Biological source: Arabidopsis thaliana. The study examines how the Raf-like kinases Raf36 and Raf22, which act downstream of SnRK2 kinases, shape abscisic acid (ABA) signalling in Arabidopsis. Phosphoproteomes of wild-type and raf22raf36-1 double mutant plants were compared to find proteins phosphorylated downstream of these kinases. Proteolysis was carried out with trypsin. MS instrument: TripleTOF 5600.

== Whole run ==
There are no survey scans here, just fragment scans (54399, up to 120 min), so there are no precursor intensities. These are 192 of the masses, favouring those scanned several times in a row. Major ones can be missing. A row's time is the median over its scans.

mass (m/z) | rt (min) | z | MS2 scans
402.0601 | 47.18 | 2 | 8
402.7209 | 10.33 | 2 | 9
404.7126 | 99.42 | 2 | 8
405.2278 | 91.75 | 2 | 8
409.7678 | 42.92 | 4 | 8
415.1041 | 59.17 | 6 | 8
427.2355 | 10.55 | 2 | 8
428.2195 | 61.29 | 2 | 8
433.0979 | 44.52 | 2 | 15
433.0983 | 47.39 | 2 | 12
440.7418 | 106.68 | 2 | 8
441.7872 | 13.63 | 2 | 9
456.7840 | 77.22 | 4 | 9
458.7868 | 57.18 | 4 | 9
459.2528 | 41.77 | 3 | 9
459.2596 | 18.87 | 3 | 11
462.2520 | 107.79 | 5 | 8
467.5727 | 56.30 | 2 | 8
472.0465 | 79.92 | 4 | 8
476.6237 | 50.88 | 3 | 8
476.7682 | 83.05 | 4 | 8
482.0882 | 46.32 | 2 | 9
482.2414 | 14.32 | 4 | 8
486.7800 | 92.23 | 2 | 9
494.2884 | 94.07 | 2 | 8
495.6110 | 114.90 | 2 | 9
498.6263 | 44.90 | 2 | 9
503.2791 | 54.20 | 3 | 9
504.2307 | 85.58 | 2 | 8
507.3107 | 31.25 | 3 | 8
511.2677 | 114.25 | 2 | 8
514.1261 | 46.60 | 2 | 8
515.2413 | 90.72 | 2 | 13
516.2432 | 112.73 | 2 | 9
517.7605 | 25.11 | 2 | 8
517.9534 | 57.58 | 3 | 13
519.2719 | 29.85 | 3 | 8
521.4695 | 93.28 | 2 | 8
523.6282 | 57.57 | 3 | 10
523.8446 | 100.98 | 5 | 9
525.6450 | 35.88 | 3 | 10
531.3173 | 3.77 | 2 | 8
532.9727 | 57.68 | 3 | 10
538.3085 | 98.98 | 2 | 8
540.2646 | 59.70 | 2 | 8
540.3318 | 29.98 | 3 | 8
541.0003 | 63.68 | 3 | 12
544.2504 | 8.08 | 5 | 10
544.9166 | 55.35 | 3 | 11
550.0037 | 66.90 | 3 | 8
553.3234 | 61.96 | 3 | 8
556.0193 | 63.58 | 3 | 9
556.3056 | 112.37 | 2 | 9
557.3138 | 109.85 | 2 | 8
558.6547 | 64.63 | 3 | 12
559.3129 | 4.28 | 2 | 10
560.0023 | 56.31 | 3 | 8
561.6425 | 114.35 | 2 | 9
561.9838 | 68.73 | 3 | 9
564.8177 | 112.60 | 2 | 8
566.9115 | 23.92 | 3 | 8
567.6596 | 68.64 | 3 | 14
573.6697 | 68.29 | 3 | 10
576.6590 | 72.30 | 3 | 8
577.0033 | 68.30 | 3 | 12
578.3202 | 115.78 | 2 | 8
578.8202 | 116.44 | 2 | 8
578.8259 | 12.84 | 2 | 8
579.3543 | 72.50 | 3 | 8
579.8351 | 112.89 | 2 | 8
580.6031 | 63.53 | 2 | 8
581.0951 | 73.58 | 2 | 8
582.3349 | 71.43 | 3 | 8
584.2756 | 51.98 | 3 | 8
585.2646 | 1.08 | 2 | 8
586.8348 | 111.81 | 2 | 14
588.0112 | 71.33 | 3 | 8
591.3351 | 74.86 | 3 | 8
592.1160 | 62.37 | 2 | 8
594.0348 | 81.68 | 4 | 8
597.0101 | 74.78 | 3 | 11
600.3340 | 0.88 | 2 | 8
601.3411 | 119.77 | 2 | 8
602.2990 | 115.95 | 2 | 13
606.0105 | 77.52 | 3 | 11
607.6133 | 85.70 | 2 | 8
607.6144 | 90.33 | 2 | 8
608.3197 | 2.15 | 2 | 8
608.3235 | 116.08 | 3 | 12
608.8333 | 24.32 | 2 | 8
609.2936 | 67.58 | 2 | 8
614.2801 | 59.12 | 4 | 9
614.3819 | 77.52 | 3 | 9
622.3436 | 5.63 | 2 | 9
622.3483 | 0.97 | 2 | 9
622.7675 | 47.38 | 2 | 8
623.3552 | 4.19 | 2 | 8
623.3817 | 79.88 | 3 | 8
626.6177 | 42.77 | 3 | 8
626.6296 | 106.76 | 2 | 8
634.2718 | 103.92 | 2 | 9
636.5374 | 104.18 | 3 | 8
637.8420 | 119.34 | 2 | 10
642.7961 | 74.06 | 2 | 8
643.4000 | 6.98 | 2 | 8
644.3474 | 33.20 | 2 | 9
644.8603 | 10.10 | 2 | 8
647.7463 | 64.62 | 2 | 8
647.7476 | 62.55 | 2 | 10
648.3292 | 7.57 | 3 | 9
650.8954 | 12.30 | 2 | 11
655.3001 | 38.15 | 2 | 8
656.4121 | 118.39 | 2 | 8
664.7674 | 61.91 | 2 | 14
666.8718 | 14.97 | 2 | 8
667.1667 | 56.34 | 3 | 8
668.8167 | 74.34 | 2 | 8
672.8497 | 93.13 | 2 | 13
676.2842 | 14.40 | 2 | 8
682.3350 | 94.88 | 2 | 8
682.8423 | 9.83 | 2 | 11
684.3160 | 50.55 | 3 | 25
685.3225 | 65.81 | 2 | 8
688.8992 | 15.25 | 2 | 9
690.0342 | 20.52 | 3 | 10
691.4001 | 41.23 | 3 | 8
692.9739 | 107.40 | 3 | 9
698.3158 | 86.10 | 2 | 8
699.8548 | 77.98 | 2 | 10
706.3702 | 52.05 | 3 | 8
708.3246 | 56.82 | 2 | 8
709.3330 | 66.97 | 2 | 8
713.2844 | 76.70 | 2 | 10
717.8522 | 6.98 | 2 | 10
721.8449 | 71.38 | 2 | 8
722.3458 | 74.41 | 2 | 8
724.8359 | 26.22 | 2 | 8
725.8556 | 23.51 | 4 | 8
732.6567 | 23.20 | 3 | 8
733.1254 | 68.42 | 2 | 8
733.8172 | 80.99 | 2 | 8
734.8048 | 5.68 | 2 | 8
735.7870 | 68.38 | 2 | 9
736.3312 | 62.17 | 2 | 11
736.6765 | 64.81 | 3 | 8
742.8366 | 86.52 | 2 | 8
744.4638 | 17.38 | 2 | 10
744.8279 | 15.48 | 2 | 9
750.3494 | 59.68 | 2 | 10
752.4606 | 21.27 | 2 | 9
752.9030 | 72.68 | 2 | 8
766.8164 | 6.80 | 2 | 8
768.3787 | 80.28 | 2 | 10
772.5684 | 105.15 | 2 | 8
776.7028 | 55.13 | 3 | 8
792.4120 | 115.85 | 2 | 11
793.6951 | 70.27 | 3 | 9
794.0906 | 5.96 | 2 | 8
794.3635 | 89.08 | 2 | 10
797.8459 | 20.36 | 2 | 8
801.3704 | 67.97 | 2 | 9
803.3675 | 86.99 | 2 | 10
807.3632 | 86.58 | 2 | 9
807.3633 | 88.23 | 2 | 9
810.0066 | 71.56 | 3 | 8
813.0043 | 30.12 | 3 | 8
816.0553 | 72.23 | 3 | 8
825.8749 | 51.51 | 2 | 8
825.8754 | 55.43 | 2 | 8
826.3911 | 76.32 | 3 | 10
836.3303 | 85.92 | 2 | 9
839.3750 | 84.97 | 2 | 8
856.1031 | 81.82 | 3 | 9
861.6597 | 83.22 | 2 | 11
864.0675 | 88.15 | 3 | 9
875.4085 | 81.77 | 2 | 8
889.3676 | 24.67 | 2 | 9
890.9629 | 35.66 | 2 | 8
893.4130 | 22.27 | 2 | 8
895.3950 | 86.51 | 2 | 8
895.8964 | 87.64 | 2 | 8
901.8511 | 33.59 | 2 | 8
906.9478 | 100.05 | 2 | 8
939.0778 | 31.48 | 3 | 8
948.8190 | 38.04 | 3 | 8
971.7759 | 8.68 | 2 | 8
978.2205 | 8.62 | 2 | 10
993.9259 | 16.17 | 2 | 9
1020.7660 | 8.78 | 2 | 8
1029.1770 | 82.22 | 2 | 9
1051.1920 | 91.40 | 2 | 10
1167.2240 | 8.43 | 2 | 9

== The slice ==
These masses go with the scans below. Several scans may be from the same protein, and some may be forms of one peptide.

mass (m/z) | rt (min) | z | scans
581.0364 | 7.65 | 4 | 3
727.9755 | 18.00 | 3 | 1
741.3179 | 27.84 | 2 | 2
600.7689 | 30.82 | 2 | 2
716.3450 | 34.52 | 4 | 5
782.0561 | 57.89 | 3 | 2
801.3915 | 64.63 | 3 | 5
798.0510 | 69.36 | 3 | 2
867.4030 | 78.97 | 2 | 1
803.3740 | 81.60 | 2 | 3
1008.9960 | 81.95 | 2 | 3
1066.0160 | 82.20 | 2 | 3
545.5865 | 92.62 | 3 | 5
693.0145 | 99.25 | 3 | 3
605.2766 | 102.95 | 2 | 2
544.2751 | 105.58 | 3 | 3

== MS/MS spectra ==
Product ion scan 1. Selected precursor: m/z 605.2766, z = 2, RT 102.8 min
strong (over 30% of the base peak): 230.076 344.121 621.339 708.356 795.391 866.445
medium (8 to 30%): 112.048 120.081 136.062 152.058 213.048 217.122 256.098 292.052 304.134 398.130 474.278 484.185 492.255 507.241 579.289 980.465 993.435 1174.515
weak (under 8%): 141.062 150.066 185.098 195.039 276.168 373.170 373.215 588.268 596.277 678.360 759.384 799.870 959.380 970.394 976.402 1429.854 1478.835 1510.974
First choice: DNNASSFTRPT
Posterior probability: 99%
Other contenders: n/a
From: Rho-N domain-containing protein 1, chloroplastic (RHON1, Q94K75)
Explained peaks: 120.081 (F immonium), 213.048 (b2-NH3), 217.122 (y2), 230.076 (b2), 344.121 (b3), 373.215 (y3), 398.130 (b4-NH3), 484.185 (b5-H2O), 492.255 (internal-SFTR), 596.277 (precursor-H2O++), 621.339 (y5), 708.356 (y6), 795.391 (y7), 866.445 (y8), 976.402 (b9-NH3), 980.465 (y9), 993.435 (b9)

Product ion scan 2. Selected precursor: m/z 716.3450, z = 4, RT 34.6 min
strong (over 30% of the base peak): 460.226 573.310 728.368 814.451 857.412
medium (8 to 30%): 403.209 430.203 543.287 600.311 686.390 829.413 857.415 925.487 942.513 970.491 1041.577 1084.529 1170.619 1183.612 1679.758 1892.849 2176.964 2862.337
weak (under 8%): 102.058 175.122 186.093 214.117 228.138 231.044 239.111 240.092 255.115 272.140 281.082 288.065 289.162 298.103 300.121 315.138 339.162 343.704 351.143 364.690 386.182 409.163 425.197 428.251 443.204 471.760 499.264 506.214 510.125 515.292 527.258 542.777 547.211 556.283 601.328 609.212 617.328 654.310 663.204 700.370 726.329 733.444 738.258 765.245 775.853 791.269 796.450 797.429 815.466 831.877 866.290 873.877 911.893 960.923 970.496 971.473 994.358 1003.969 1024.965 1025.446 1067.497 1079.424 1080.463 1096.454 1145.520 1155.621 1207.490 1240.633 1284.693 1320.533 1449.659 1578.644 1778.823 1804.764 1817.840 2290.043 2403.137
First choice: GRDTLGQEINVTC(+305.07)EVQQLLGNNR
Posterior probability: 85%
Other contenders: n/a
From: ATP synthase subunit beta, chloroplastic (atpB, P19366)
Explained peaks: 175.122 (y1), 214.117 (internal-NV), 272.140 (y2-NH3), 289.162 (y2), 343.704 (y6++), 364.690 (b7++), 386.182 (y3-NH3), 403.209 (y3), 428.251 (internal-INVT), 430.203 (b4), 443.204 (y4-NH3), 460.226 (y4), 471.760 (y8++), 515.292 (a5), 542.777 (b10++), 543.287 (b5), 556.283 (y5-NH3), 573.310 (y5), 600.311 (b6), 686.390 (y6), 700.370 (a7), 728.368 (b7), 797.429 (y7-NH3), 814.451 (y7), 829.413 (a8), 831.877 (y12-NH3++), 857.412 (b8), 925.487 (y8-NH3), 942.513 (y8), 960.923 (b15++), 970.496 (b9), 1024.965 (b16++), 1041.577 (y9), 1067.497 (b10-NH3), 1080.463 (b17-NH3++), 1084.529 (b10), 1145.520 (b18++), 1170.619 (y10), 1183.612 (b11), 1679.758 (y12), 1778.823 (y13), 1804.764 (b14-NH3), 1892.849 (y14), 2176.964 (b17), 2290.043 (b18), 2403.137 (b19), 2862.337 (precursor)

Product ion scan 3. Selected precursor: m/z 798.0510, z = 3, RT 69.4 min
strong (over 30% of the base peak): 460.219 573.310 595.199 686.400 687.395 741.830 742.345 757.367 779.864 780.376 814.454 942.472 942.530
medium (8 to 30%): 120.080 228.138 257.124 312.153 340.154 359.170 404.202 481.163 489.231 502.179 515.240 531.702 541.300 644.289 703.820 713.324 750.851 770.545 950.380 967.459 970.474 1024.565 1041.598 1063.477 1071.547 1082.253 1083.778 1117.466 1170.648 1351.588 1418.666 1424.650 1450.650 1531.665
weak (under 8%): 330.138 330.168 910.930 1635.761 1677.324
Compared with scan 2, this peptide measures about 470.22 Da lighter. The peaks in common include that scan's y4, y5, y6, y7, y8 and y9.
First choice: DTLGQEINVTC(+47.98)EVQQLLGNNR
Posterior probability: 85%
Other contenders: n/a
From: ATP synthase subunit beta, chloroplastic (atpB, P19366)
Explained peaks: 257.124 (internal-QQ), 312.153 (b3-H2O), 330.168 (b3), 460.219 (y4), 481.163 (internal-VTC(+47.98)E), 515.240 (b5), 573.310 (y5), 644.289 (b6), 686.400 (y6), 757.367 (b7), 814.454 (y7), 942.530 (y8), 970.474 (b9), 1024.565 (y9-NH3), 1041.598 (y9), 1071.547 (b10), 1351.588 (b12), 1450.650 (b13), 1635.761 (y14)

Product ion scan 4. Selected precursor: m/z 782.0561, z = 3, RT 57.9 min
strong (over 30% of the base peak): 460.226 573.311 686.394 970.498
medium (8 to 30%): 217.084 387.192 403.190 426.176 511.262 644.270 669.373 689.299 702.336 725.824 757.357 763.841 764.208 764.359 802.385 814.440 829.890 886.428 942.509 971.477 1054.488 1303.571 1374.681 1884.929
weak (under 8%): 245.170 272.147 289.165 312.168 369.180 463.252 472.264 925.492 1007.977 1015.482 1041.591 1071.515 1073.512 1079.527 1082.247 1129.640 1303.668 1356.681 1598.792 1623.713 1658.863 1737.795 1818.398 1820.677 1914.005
Against scan 3, this peptide measures about 47.98 Da lighter. Shared peaks include that scan's y4, y5, y6, y7, y8 and y9.
First choice: DTLGQEINVTCEVQQLLGNNR
Posterior probability: 99%
Other contenders: n/a
From: ATP synthase subunit beta, chloroplastic (atpB, P19366)
Explained peaks: 217.084 (b2), 289.165 (y2), 369.180 (b4-H2O), 387.192 (b4), 460.226 (y4), 463.252 (y8-NH3++), 573.311 (y5), 669.373 (y6-NH3), 686.394 (y6), 814.440 (y7), 925.492 (y8-NH3), 942.509 (y8), 970.498 (b9), 1041.591 (y9), 1054.488 (b10-NH3), 1071.515 (b10), 1303.571 (b12), 1356.681 (y12-H2O), 1374.681 (y12), 1884.929 (b17)

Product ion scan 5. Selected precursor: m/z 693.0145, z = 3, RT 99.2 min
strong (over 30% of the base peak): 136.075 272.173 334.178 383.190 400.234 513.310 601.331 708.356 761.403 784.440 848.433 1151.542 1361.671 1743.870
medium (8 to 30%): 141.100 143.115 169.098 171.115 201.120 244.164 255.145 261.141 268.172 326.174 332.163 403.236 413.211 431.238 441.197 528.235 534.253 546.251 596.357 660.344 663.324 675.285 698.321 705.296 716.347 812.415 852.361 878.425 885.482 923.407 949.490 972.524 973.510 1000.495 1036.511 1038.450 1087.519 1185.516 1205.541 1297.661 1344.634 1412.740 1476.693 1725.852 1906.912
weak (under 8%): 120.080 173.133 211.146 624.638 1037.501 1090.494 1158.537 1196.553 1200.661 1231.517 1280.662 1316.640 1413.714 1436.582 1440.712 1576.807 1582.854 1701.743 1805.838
First choice: GIYPAVDPLDSTSTM(+15.99)LQPR
Posterior probability: 99%
Other contenders: n/a
From: ATP synthase subunit beta, chloroplastic (atpB, P19366)
Explained peaks: 136.075 (Y immonium), 143.115 (a2), 169.098 (internal-PA), 171.115 (b2), 211.146 (internal-PL), 255.145 (y2-NH3), 272.173 (y2), 326.174 (internal-DPL), 332.163 (internal-YPA), 334.178 (b3), 400.234 (y3), 413.211 (b4-H2O), 441.197 (internal-DPLD), 513.310 (y4), 596.357 (y5-CH4SO), 601.331 (b6), 660.344 (y5), 716.347 (b7), 761.403 (y6), 848.433 (y7), 885.482 (y8-CH4SO), 949.490 (y8), 1036.511 (y9), 1151.542 (y10), 1316.640 (b13), 1344.634 (y12-NH3), 1361.671 (y12), 1476.693 (y13), 1725.852 (y16-H2O), 1743.870 (y16), 1805.838 (b17), 1906.912 (y17)

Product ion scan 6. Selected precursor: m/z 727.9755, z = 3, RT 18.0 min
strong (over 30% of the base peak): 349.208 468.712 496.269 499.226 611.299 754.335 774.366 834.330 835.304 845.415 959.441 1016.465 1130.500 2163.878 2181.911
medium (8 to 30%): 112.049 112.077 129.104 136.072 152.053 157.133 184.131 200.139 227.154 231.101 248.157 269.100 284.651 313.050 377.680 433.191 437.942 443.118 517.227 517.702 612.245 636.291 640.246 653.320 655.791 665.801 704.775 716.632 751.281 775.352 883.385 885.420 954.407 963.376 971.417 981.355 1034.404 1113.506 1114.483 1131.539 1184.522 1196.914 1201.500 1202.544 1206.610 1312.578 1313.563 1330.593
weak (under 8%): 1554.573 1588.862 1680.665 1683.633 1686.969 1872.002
First choice: RGSES(+79.97)PGTEANGNAYDFTTK
Posterior probability: 85%
Other contenders: RGS(+79.97)ESPGTEANGNAYDFTTK, probability 10%
Too few site-determining ions to place the modification firmly.
From: Serine/threonine protein phosphatase 2A 55 kDa regulatory subunit B beta isoform (PP2AB2, Q39247)
Explained peaks under the best match: 248.157 (y2), 349.208 (y3), 377.680 (b8-H3PO4++), 496.269 (y4), 499.226 (b5-H3PO4), 517.702 (b10-H2O++), 611.299 (y5), 612.245 (b12++), 655.791 (b14-H3PO4++), 665.801 (y12++), 704.775 (b14++), 751.281 (b7), 754.335 (b8-H3PO4), 774.366 (y6), 834.330 (b8-H2O), 835.304 (b8-NH3), 845.415 (y7), 883.385 (b9-H3PO4), 959.441 (y8), 981.355 (b9), 1016.465 (y9), 1034.404 (b10-H2O), 1113.506 (y10-NH3), 1130.500 (y10), 1184.522 (y11-NH3), 1312.578 (y12-H2O), 1313.563 (y12-NH3), 1330.593 (y12), 1554.573 (b15-NH3), 2181.911 (precursor)

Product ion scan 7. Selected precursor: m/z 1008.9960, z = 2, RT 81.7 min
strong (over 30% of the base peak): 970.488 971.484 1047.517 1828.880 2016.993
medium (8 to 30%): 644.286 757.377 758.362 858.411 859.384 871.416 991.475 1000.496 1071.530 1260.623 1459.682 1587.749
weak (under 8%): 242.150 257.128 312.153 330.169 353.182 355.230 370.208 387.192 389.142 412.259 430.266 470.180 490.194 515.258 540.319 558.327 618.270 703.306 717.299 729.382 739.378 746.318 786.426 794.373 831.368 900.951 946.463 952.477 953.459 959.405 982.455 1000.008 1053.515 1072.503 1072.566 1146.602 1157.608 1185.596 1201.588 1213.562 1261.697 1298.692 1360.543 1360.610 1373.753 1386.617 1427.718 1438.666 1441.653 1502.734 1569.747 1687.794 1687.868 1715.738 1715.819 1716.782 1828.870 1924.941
Compared with scan 4, this peptide measures about 327.17 Da lighter. Shared peaks include that scan's b4, b9 and b10. Shifted by that mass: that scan's y12 to 1047.517 (y9 here).
First choice: DTLGQEINVTC(+57.02)EVQQLLG
Posterior probability: 99%
Other contenders: n/a
From: ATP synthase subunit beta, chloroplastic (atpB, P19366)
Explained peaks: 242.150 (internal-QL), 312.153 (b3-H2O), 330.169 (b3), 370.208 (internal-QQL), 387.192 (b4), 412.259 (y4-H2O), 430.266 (y4), 558.327 (y5), 644.286 (b6), 729.382 (a7), 757.377 (b7), 786.426 (y7), 871.416 (b8), 946.463 (y8), 952.477 (b9-H2O), 953.459 (b9-NH3), 970.488 (b9), 1000.008 (precursor-H2O++), 1000.496 (precursor-NH3++), 1047.517 (y9), 1053.515 (b10-H2O), 1071.530 (b10), 1146.602 (y10), 1213.562 (b11-H2O), 1260.623 (y11), 1360.610 (b12), 1441.653 (b13-H2O), 1459.682 (b13), 1502.734 (y13), 1569.747 (b14-H2O), 1587.749 (b14), 1687.794 (a15), 1715.819 (b15), 1828.870 (b16), 1924.941 (b17-NH3), 2016.993 (precursor)

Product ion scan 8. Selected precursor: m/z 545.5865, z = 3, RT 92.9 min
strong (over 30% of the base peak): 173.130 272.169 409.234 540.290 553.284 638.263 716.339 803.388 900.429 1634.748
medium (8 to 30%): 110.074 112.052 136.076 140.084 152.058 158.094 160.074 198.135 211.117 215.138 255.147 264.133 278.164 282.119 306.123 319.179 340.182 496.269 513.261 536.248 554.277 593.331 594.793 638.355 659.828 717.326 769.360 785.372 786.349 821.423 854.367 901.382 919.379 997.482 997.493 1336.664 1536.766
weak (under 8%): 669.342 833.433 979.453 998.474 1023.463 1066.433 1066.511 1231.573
First choice: SLNRS(+79.97)PPSYGSHPR
Posterior probability: 80%
Other contenders: S(+79.97)LNRSPPSYGSHPR, probability 20%
Too few site-determining ions to place the modification firmly.
From: RRM domain-containing protein (AXX17_At3g13400, A0A178VK17)
Explained peaks under the best match: 110.074 (H immonium), 136.076 (Y immonium), 158.094 (y1-NH3), 173.130 (a2), 255.147 (y2-NH3), 272.169 (y2), 282.119 (internal-GSH), 319.179 (b6-H3PO4++), 409.234 (y3), 496.269 (y4), 536.248 (y5-NH3), 540.290 (b5-H3PO4), 553.284 (y5), 638.263 (b5), 716.339 (y6), 785.372 (y7-H2O), 786.349 (y7-NH3), 803.388 (y7), 821.423 (b8-H3PO4), 900.429 (y8), 901.382 (b8-H2O), 997.482 (y9), 1066.511 (y10-H3PO4), 1336.664 (y12-H3PO4), 1634.748 (precursor)

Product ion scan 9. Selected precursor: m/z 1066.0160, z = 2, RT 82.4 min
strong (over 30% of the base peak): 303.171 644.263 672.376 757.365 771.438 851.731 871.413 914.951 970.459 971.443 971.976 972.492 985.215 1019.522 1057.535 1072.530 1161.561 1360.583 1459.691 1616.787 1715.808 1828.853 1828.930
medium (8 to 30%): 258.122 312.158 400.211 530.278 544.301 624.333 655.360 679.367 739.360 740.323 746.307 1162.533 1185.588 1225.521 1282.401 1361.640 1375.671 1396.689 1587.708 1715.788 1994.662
Against scan 7, the neutral mass is about 114.04 Da heavier. The peaks in common include scan 7's b7, b8, b12, b13, b15 and b16. Moved by the same mass: scan 7's y4 to 544.301 (y5 here), y5 to 672.376 (y6 here), y9 to 1161.561 (y10 here), y13 to 1616.787 (y14 here).
First choice: DTLGQEINVTC(+57.02)EVQQLLGN
Posterior probability: 99%
Other contenders: n/a
From: ATP synthase subunit beta, chloroplastic (atpB, P19366)
Explained peaks: 303.171 (y3), 312.158 (b3-H2O), 544.301 (y5), 672.376 (y6), 739.360 (b7-H2O), 757.365 (b7), 771.438 (y7), 871.413 (b8), 1161.561 (y10), 1360.583 (b12), 1459.691 (b13), 1587.708 (b14), 1616.787 (y14), 1715.788 (b15), 1828.853 (b16)

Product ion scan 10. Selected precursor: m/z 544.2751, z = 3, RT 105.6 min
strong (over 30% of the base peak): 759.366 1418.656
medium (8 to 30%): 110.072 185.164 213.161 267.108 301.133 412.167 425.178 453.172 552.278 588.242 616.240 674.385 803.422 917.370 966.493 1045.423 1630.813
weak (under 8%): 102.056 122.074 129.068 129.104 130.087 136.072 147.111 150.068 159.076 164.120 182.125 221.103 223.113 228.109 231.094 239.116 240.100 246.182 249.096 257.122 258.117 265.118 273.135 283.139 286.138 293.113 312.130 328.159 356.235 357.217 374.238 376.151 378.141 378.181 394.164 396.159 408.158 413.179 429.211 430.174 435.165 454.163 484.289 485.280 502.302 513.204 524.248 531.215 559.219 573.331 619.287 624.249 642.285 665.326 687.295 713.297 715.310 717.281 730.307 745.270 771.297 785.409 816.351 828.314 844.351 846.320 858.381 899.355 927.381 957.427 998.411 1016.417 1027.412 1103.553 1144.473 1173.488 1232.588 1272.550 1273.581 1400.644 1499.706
First choice: IVGEEHYETAQQVK
Posterior probability: 99%
Other contenders: n/a
From: ATP synthase subunit beta, chloroplastic (atpB, P19366)
Explained peaks: 102.056 (E immonium), 110.072 (H immonium), 130.087 (y1-NH3), 147.111 (y1), 185.164 (a2), 213.161 (b2), 239.116 (internal-EH-CO), 246.182 (y2), 257.122 (internal-QQ), 265.118 (internal-YE-CO), 267.108 (internal-EH), 286.138 (internal-VGE), 293.113 (internal-YE), 357.217 (y3-NH3), 374.238 (y3), 376.151 (internal-YET-H2O), 394.164 (internal-YET), 429.211 (internal-TAQQ), 430.174 (internal-EHY), 453.172 (internal-GEEH), 484.289 (y4-H2O), 485.280 (y4-NH3), 502.302 (y4), 552.278 (y9++), 559.219 (internal-EEHY), 573.331 (y5), 665.326 (b6), 674.385 (y6), 759.366 (y13++), 785.409 (y7-H2O), 803.422 (y7), 957.427 (b8), 966.493 (y8), 1103.553 (y9), 1232.588 (y10), 1400.644 (y12-H2O), 1418.656 (y12), 1499.706 (y13-H2O), 1630.813 (precursor)

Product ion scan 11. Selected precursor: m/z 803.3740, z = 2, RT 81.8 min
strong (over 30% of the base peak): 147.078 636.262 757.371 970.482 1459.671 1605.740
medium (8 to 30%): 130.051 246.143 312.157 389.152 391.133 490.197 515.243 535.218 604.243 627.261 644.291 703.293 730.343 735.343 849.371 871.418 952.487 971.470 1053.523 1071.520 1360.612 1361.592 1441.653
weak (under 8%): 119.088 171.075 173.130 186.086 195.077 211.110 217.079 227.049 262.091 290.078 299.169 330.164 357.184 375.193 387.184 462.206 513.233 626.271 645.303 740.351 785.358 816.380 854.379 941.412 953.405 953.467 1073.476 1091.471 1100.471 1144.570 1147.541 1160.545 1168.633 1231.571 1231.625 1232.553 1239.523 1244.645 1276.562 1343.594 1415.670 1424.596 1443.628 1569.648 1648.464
Relative to scan 7, this peptide measures about 411.24 Da lighter. The peaks in common include scan 7's b4, b6, b7, b8, b9, b10, b12 and b13. Moved by the same mass: scan 7's y5 to 147.078 (y1 here), y8 to 535.218 (y4 here), y9 to 636.262 (y5 here), y10 to 735.343 (y6 here), y11 to 849.371 (y7 here).
First choice: DTLGQEINVTC(+57.02)EVQ
Posterior probability: 99%
Other contenders: n/a
From: ATP synthase subunit beta, chloroplastic (atpB, P19366)
Explained peaks: 130.051 (y1-NH3), 147.078 (y1), 186.086 (internal-GQ), 217.079 (b2), 246.143 (y2), 290.078 (internal-C(+57.02)E), 299.169 (internal-LGQ), 312.157 (b3-H2O), 330.164 (b3), 357.184 (y3-H2O), 375.193 (y3), 387.184 (b4), 490.197 (internal-VTC(+57.02)E), 515.243 (b5), 535.218 (y4), 626.271 (b6-H2O), 627.261 (b6-NH3), 636.262 (y5), 644.291 (b6), 735.343 (y6), 740.351 (b7-NH3), 757.371 (b7), 849.371 (y7), 854.379 (b8-NH3), 871.418 (b8), 952.487 (b9-H2O), 953.467 (b9-NH3), 970.482 (b9), 1053.523 (b10-H2O), 1071.520 (b10), 1073.476 (y9-H2O), 1231.571 (b11), 1276.562 (y11), 1343.594 (b12-NH3), 1360.612 (b12), 1441.653 (b13-H2O), 1459.671 (b13), 1605.740 (precursor)

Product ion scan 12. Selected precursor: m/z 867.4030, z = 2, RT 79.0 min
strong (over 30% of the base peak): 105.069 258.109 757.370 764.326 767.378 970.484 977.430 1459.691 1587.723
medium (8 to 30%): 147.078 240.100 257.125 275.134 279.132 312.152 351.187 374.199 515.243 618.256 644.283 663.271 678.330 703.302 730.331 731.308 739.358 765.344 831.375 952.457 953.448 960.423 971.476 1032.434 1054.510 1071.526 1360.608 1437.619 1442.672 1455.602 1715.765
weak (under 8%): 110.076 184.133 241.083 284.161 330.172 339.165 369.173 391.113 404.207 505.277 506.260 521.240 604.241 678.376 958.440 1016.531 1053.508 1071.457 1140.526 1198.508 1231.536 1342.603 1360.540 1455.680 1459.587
Against scan 11, this peptide measures about 128.06 Da heavier. Shared peaks include scan 11's b5, b6, b7, b9, b10, b12, b13 and y1. Moved by the same mass: scan 11's y2 to 374.199 (y3 here), y4 to 663.271 (y5 here), y5 to 764.326 (y6 here), y7 to 977.430 (y8 here).
First choice: DTLGQEINVTC(+57.02)EVQQ
Posterior probability: 99%
Other contenders: n/a
From: ATP synthase subunit beta, chloroplastic (atpB, P19366)
Explained peaks: 147.078 (y1), 257.125 (y2-H2O), 258.109 (y2-NH3), 275.134 (y2), 312.152 (b3-H2O), 330.172 (b3), 369.173 (b4-H2O), 374.199 (y3), 515.243 (b5), 644.283 (b6), 663.271 (y5), 739.358 (b7-H2O), 757.370 (b7), 764.326 (y6), 952.457 (b9-H2O), 953.448 (b9-NH3), 960.423 (y8-NH3), 970.484 (b9), 977.430 (y8), 1053.508 (b10-H2O), 1054.510 (b10-NH3), 1071.526 (b10), 1342.603 (b12-H2O), 1360.608 (b12), 1442.672 (b13-NH3), 1459.691 (b13), 1587.723 (b14)

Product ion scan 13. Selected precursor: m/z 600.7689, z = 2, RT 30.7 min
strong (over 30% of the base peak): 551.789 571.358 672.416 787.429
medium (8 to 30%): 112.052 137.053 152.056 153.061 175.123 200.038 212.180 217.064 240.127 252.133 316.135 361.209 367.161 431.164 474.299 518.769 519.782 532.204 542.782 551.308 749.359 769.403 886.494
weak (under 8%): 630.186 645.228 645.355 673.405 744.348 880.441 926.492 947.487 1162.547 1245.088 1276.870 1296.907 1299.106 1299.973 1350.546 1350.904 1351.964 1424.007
First choice: S(+79.97)M(+15.99)VDTPLSVR
Posterior probability: 99%
Other contenders: n/a
From: Alkaline/neutral invertase CINV2 (CINV2, Q67XD9)
Explained peaks: 217.064 (b2-H3PO4), 316.135 (b3-H3PO4), 431.164 (b4-H3PO4), 474.299 (y4), 532.204 (b5-H3PO4), 551.789 (precursor-H3PO4++), 571.358 (y5), 630.186 (b5), 672.416 (y6), 787.429 (y7), 886.494 (y8)

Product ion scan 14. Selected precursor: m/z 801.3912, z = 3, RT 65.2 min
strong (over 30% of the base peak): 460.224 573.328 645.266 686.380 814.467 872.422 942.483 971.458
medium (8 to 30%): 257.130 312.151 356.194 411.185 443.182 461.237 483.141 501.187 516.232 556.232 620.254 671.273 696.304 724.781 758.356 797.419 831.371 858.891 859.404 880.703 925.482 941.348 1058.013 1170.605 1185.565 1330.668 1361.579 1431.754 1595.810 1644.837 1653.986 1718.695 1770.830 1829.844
Compared with scan 3, this peptide measures about 10.02 Da heavier. Shared peaks include that scan's y4 and y7. Shifted by that mass: scan 3's b12 to 1361.579.
First choice: DTLGQ(+0.98)EINVTC(+57.02)EVQQLLGNNR
Posterior probability: 95%
Other contenders: n/a
From: ATP synthase subunit beta, chloroplastic (atpB, P19366)
Explained peaks: 312.151 (b3-H2O), 356.194 (internal-VQQ), 460.224 (y4), 516.232 (b5), 645.266 (b6), 758.356 (b7), 797.419 (y7-NH3), 814.467 (y7), 925.482 (y8-NH3), 971.458 (b9), 1170.605 (y10), 1330.668 (y11), 1361.579 (b12), 1644.837 (y14), 1829.844 (b16)

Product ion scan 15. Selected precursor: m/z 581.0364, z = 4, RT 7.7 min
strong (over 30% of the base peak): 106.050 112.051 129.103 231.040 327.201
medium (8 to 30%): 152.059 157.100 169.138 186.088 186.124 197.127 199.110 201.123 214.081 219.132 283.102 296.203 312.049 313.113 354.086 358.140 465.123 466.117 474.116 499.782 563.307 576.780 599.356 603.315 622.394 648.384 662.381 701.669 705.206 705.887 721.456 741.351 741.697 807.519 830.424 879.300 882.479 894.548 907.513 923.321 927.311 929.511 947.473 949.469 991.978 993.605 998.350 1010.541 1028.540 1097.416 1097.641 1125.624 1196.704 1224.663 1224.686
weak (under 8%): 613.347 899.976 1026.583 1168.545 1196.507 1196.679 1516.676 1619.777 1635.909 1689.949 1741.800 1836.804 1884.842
First choice: VGSSSGKPTKPVVVADC(+305.07)GQLS
Posterior probability: 85%
Other contenders: n/a
From: Peptidyl-prolyl cis-trans isomerase CYP18-3 (CYP18-3, P34790)
Explained peaks: 106.050 (y1), 129.103 (a2), 157.100 (b2), 201.123 (y2-H2O), 219.132 (y2), 327.201 (internal-KPT), 563.307 (b12++), 576.780 (precursor-NH3++++), 603.315 (b7), 622.394 (internal-PTKPVV), 662.381 (b14++), 701.669 (b19+++), 741.351 (y20+++), 927.311 (y6), 929.511 (b10), 998.350 (y7), 1097.416 (y8), 1125.624 (b12), 1196.507 (y9), 1196.704 (a13), 1224.686 (b13)

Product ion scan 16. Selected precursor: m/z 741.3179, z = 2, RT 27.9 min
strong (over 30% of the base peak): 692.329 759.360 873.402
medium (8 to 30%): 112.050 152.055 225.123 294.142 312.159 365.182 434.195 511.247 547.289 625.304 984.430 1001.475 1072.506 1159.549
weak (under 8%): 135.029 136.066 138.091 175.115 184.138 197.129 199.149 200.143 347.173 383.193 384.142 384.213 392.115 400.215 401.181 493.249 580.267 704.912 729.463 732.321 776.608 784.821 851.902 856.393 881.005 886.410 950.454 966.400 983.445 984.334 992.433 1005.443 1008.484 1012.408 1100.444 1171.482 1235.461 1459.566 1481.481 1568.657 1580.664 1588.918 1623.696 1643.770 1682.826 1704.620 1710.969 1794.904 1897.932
First choice: (+42.01)-S(+79.97)ISAQNPDISGDR
Posterior probability: 98%
Other contenders: n/a
From: T-complex protein 1 subunit alpha (CCT1, P28769)
Explained peaks: 225.123 (b2-H3PO4), 312.159 (b3-H3PO4), 347.173 (y3), 383.193 (b4-H3PO4), 392.115 (b3-H2O), 401.181 (internal-SAQN), 434.195 (y4), 511.247 (b5-H3PO4), 547.289 (y5), 580.267 (y11++), 625.304 (b6-H3PO4), 692.329 (precursor-H3PO4++), 732.321 (precursor-H2O++), 759.360 (y7), 856.393 (y8-NH3), 873.402 (y8), 950.454 (b9-H3PO4), 983.445 (y9-H2O), 984.430 (y9-NH3), 1001.475 (y9), 1072.506 (y10), 1159.549 (y11)

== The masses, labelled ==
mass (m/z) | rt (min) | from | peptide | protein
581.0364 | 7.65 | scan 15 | VGSSSGKPTKPVVVADC(+305.07)GQLS | CYP18-3
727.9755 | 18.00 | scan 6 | RGSES(+79.97)PGTEANGNAYDFTTK (site uncertain) | PP2AB2
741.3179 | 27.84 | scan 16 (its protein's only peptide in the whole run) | (+42.01)-S(+79.97)ISAQNPDISGDR | CCT1 (rests on one peptide)
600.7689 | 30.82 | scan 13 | S(+79.97)M(+15.99)VDTPLSVR | CINV2
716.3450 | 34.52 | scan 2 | GRDTLGQEINVTC(+305.07)EVQQLLGNNR | atpB
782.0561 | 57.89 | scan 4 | DTLGQEINVTCEVQQLLGNNR | atpB
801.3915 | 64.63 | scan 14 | DTLGQ(+0.98)EINVTC(+57.02)EVQQLLGNNR | atpB
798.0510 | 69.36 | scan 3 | DTLGQEINVTC(+47.98)EVQQLLGNNR | atpB
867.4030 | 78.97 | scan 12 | DTLGQEINVTC(+57.02)EVQQ | atpB
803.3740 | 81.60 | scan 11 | DTLGQEINVTC(+57.02)EVQ | atpB
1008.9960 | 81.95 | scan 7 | DTLGQEINVTC(+57.02)EVQQLLG | atpB
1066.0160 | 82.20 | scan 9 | DTLGQEINVTC(+57.02)EVQQLLGN | atpB
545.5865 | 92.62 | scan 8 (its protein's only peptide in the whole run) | SLNRS(+79.97)PPSYGSHPR (site uncertain) | RRM domain-containing protein (A0A178VK17) (rests on one peptide)
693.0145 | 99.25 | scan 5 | GIYPAVDPLDSTSTM(+15.99)LQPR | atpB
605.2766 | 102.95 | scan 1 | DNNASSFTRPT | RHON1
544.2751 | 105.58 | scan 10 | IVGEEHYETAQQVK | atpB

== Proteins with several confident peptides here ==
- Scans 2, 3, 4, 5, 7, 9, 10, 11, 12 and 14: 8 peptides of ATP synthase subunit beta, chloroplastic (atpB, P19366). These scans cover residues 51-73 and 360-392 of its 498 residues.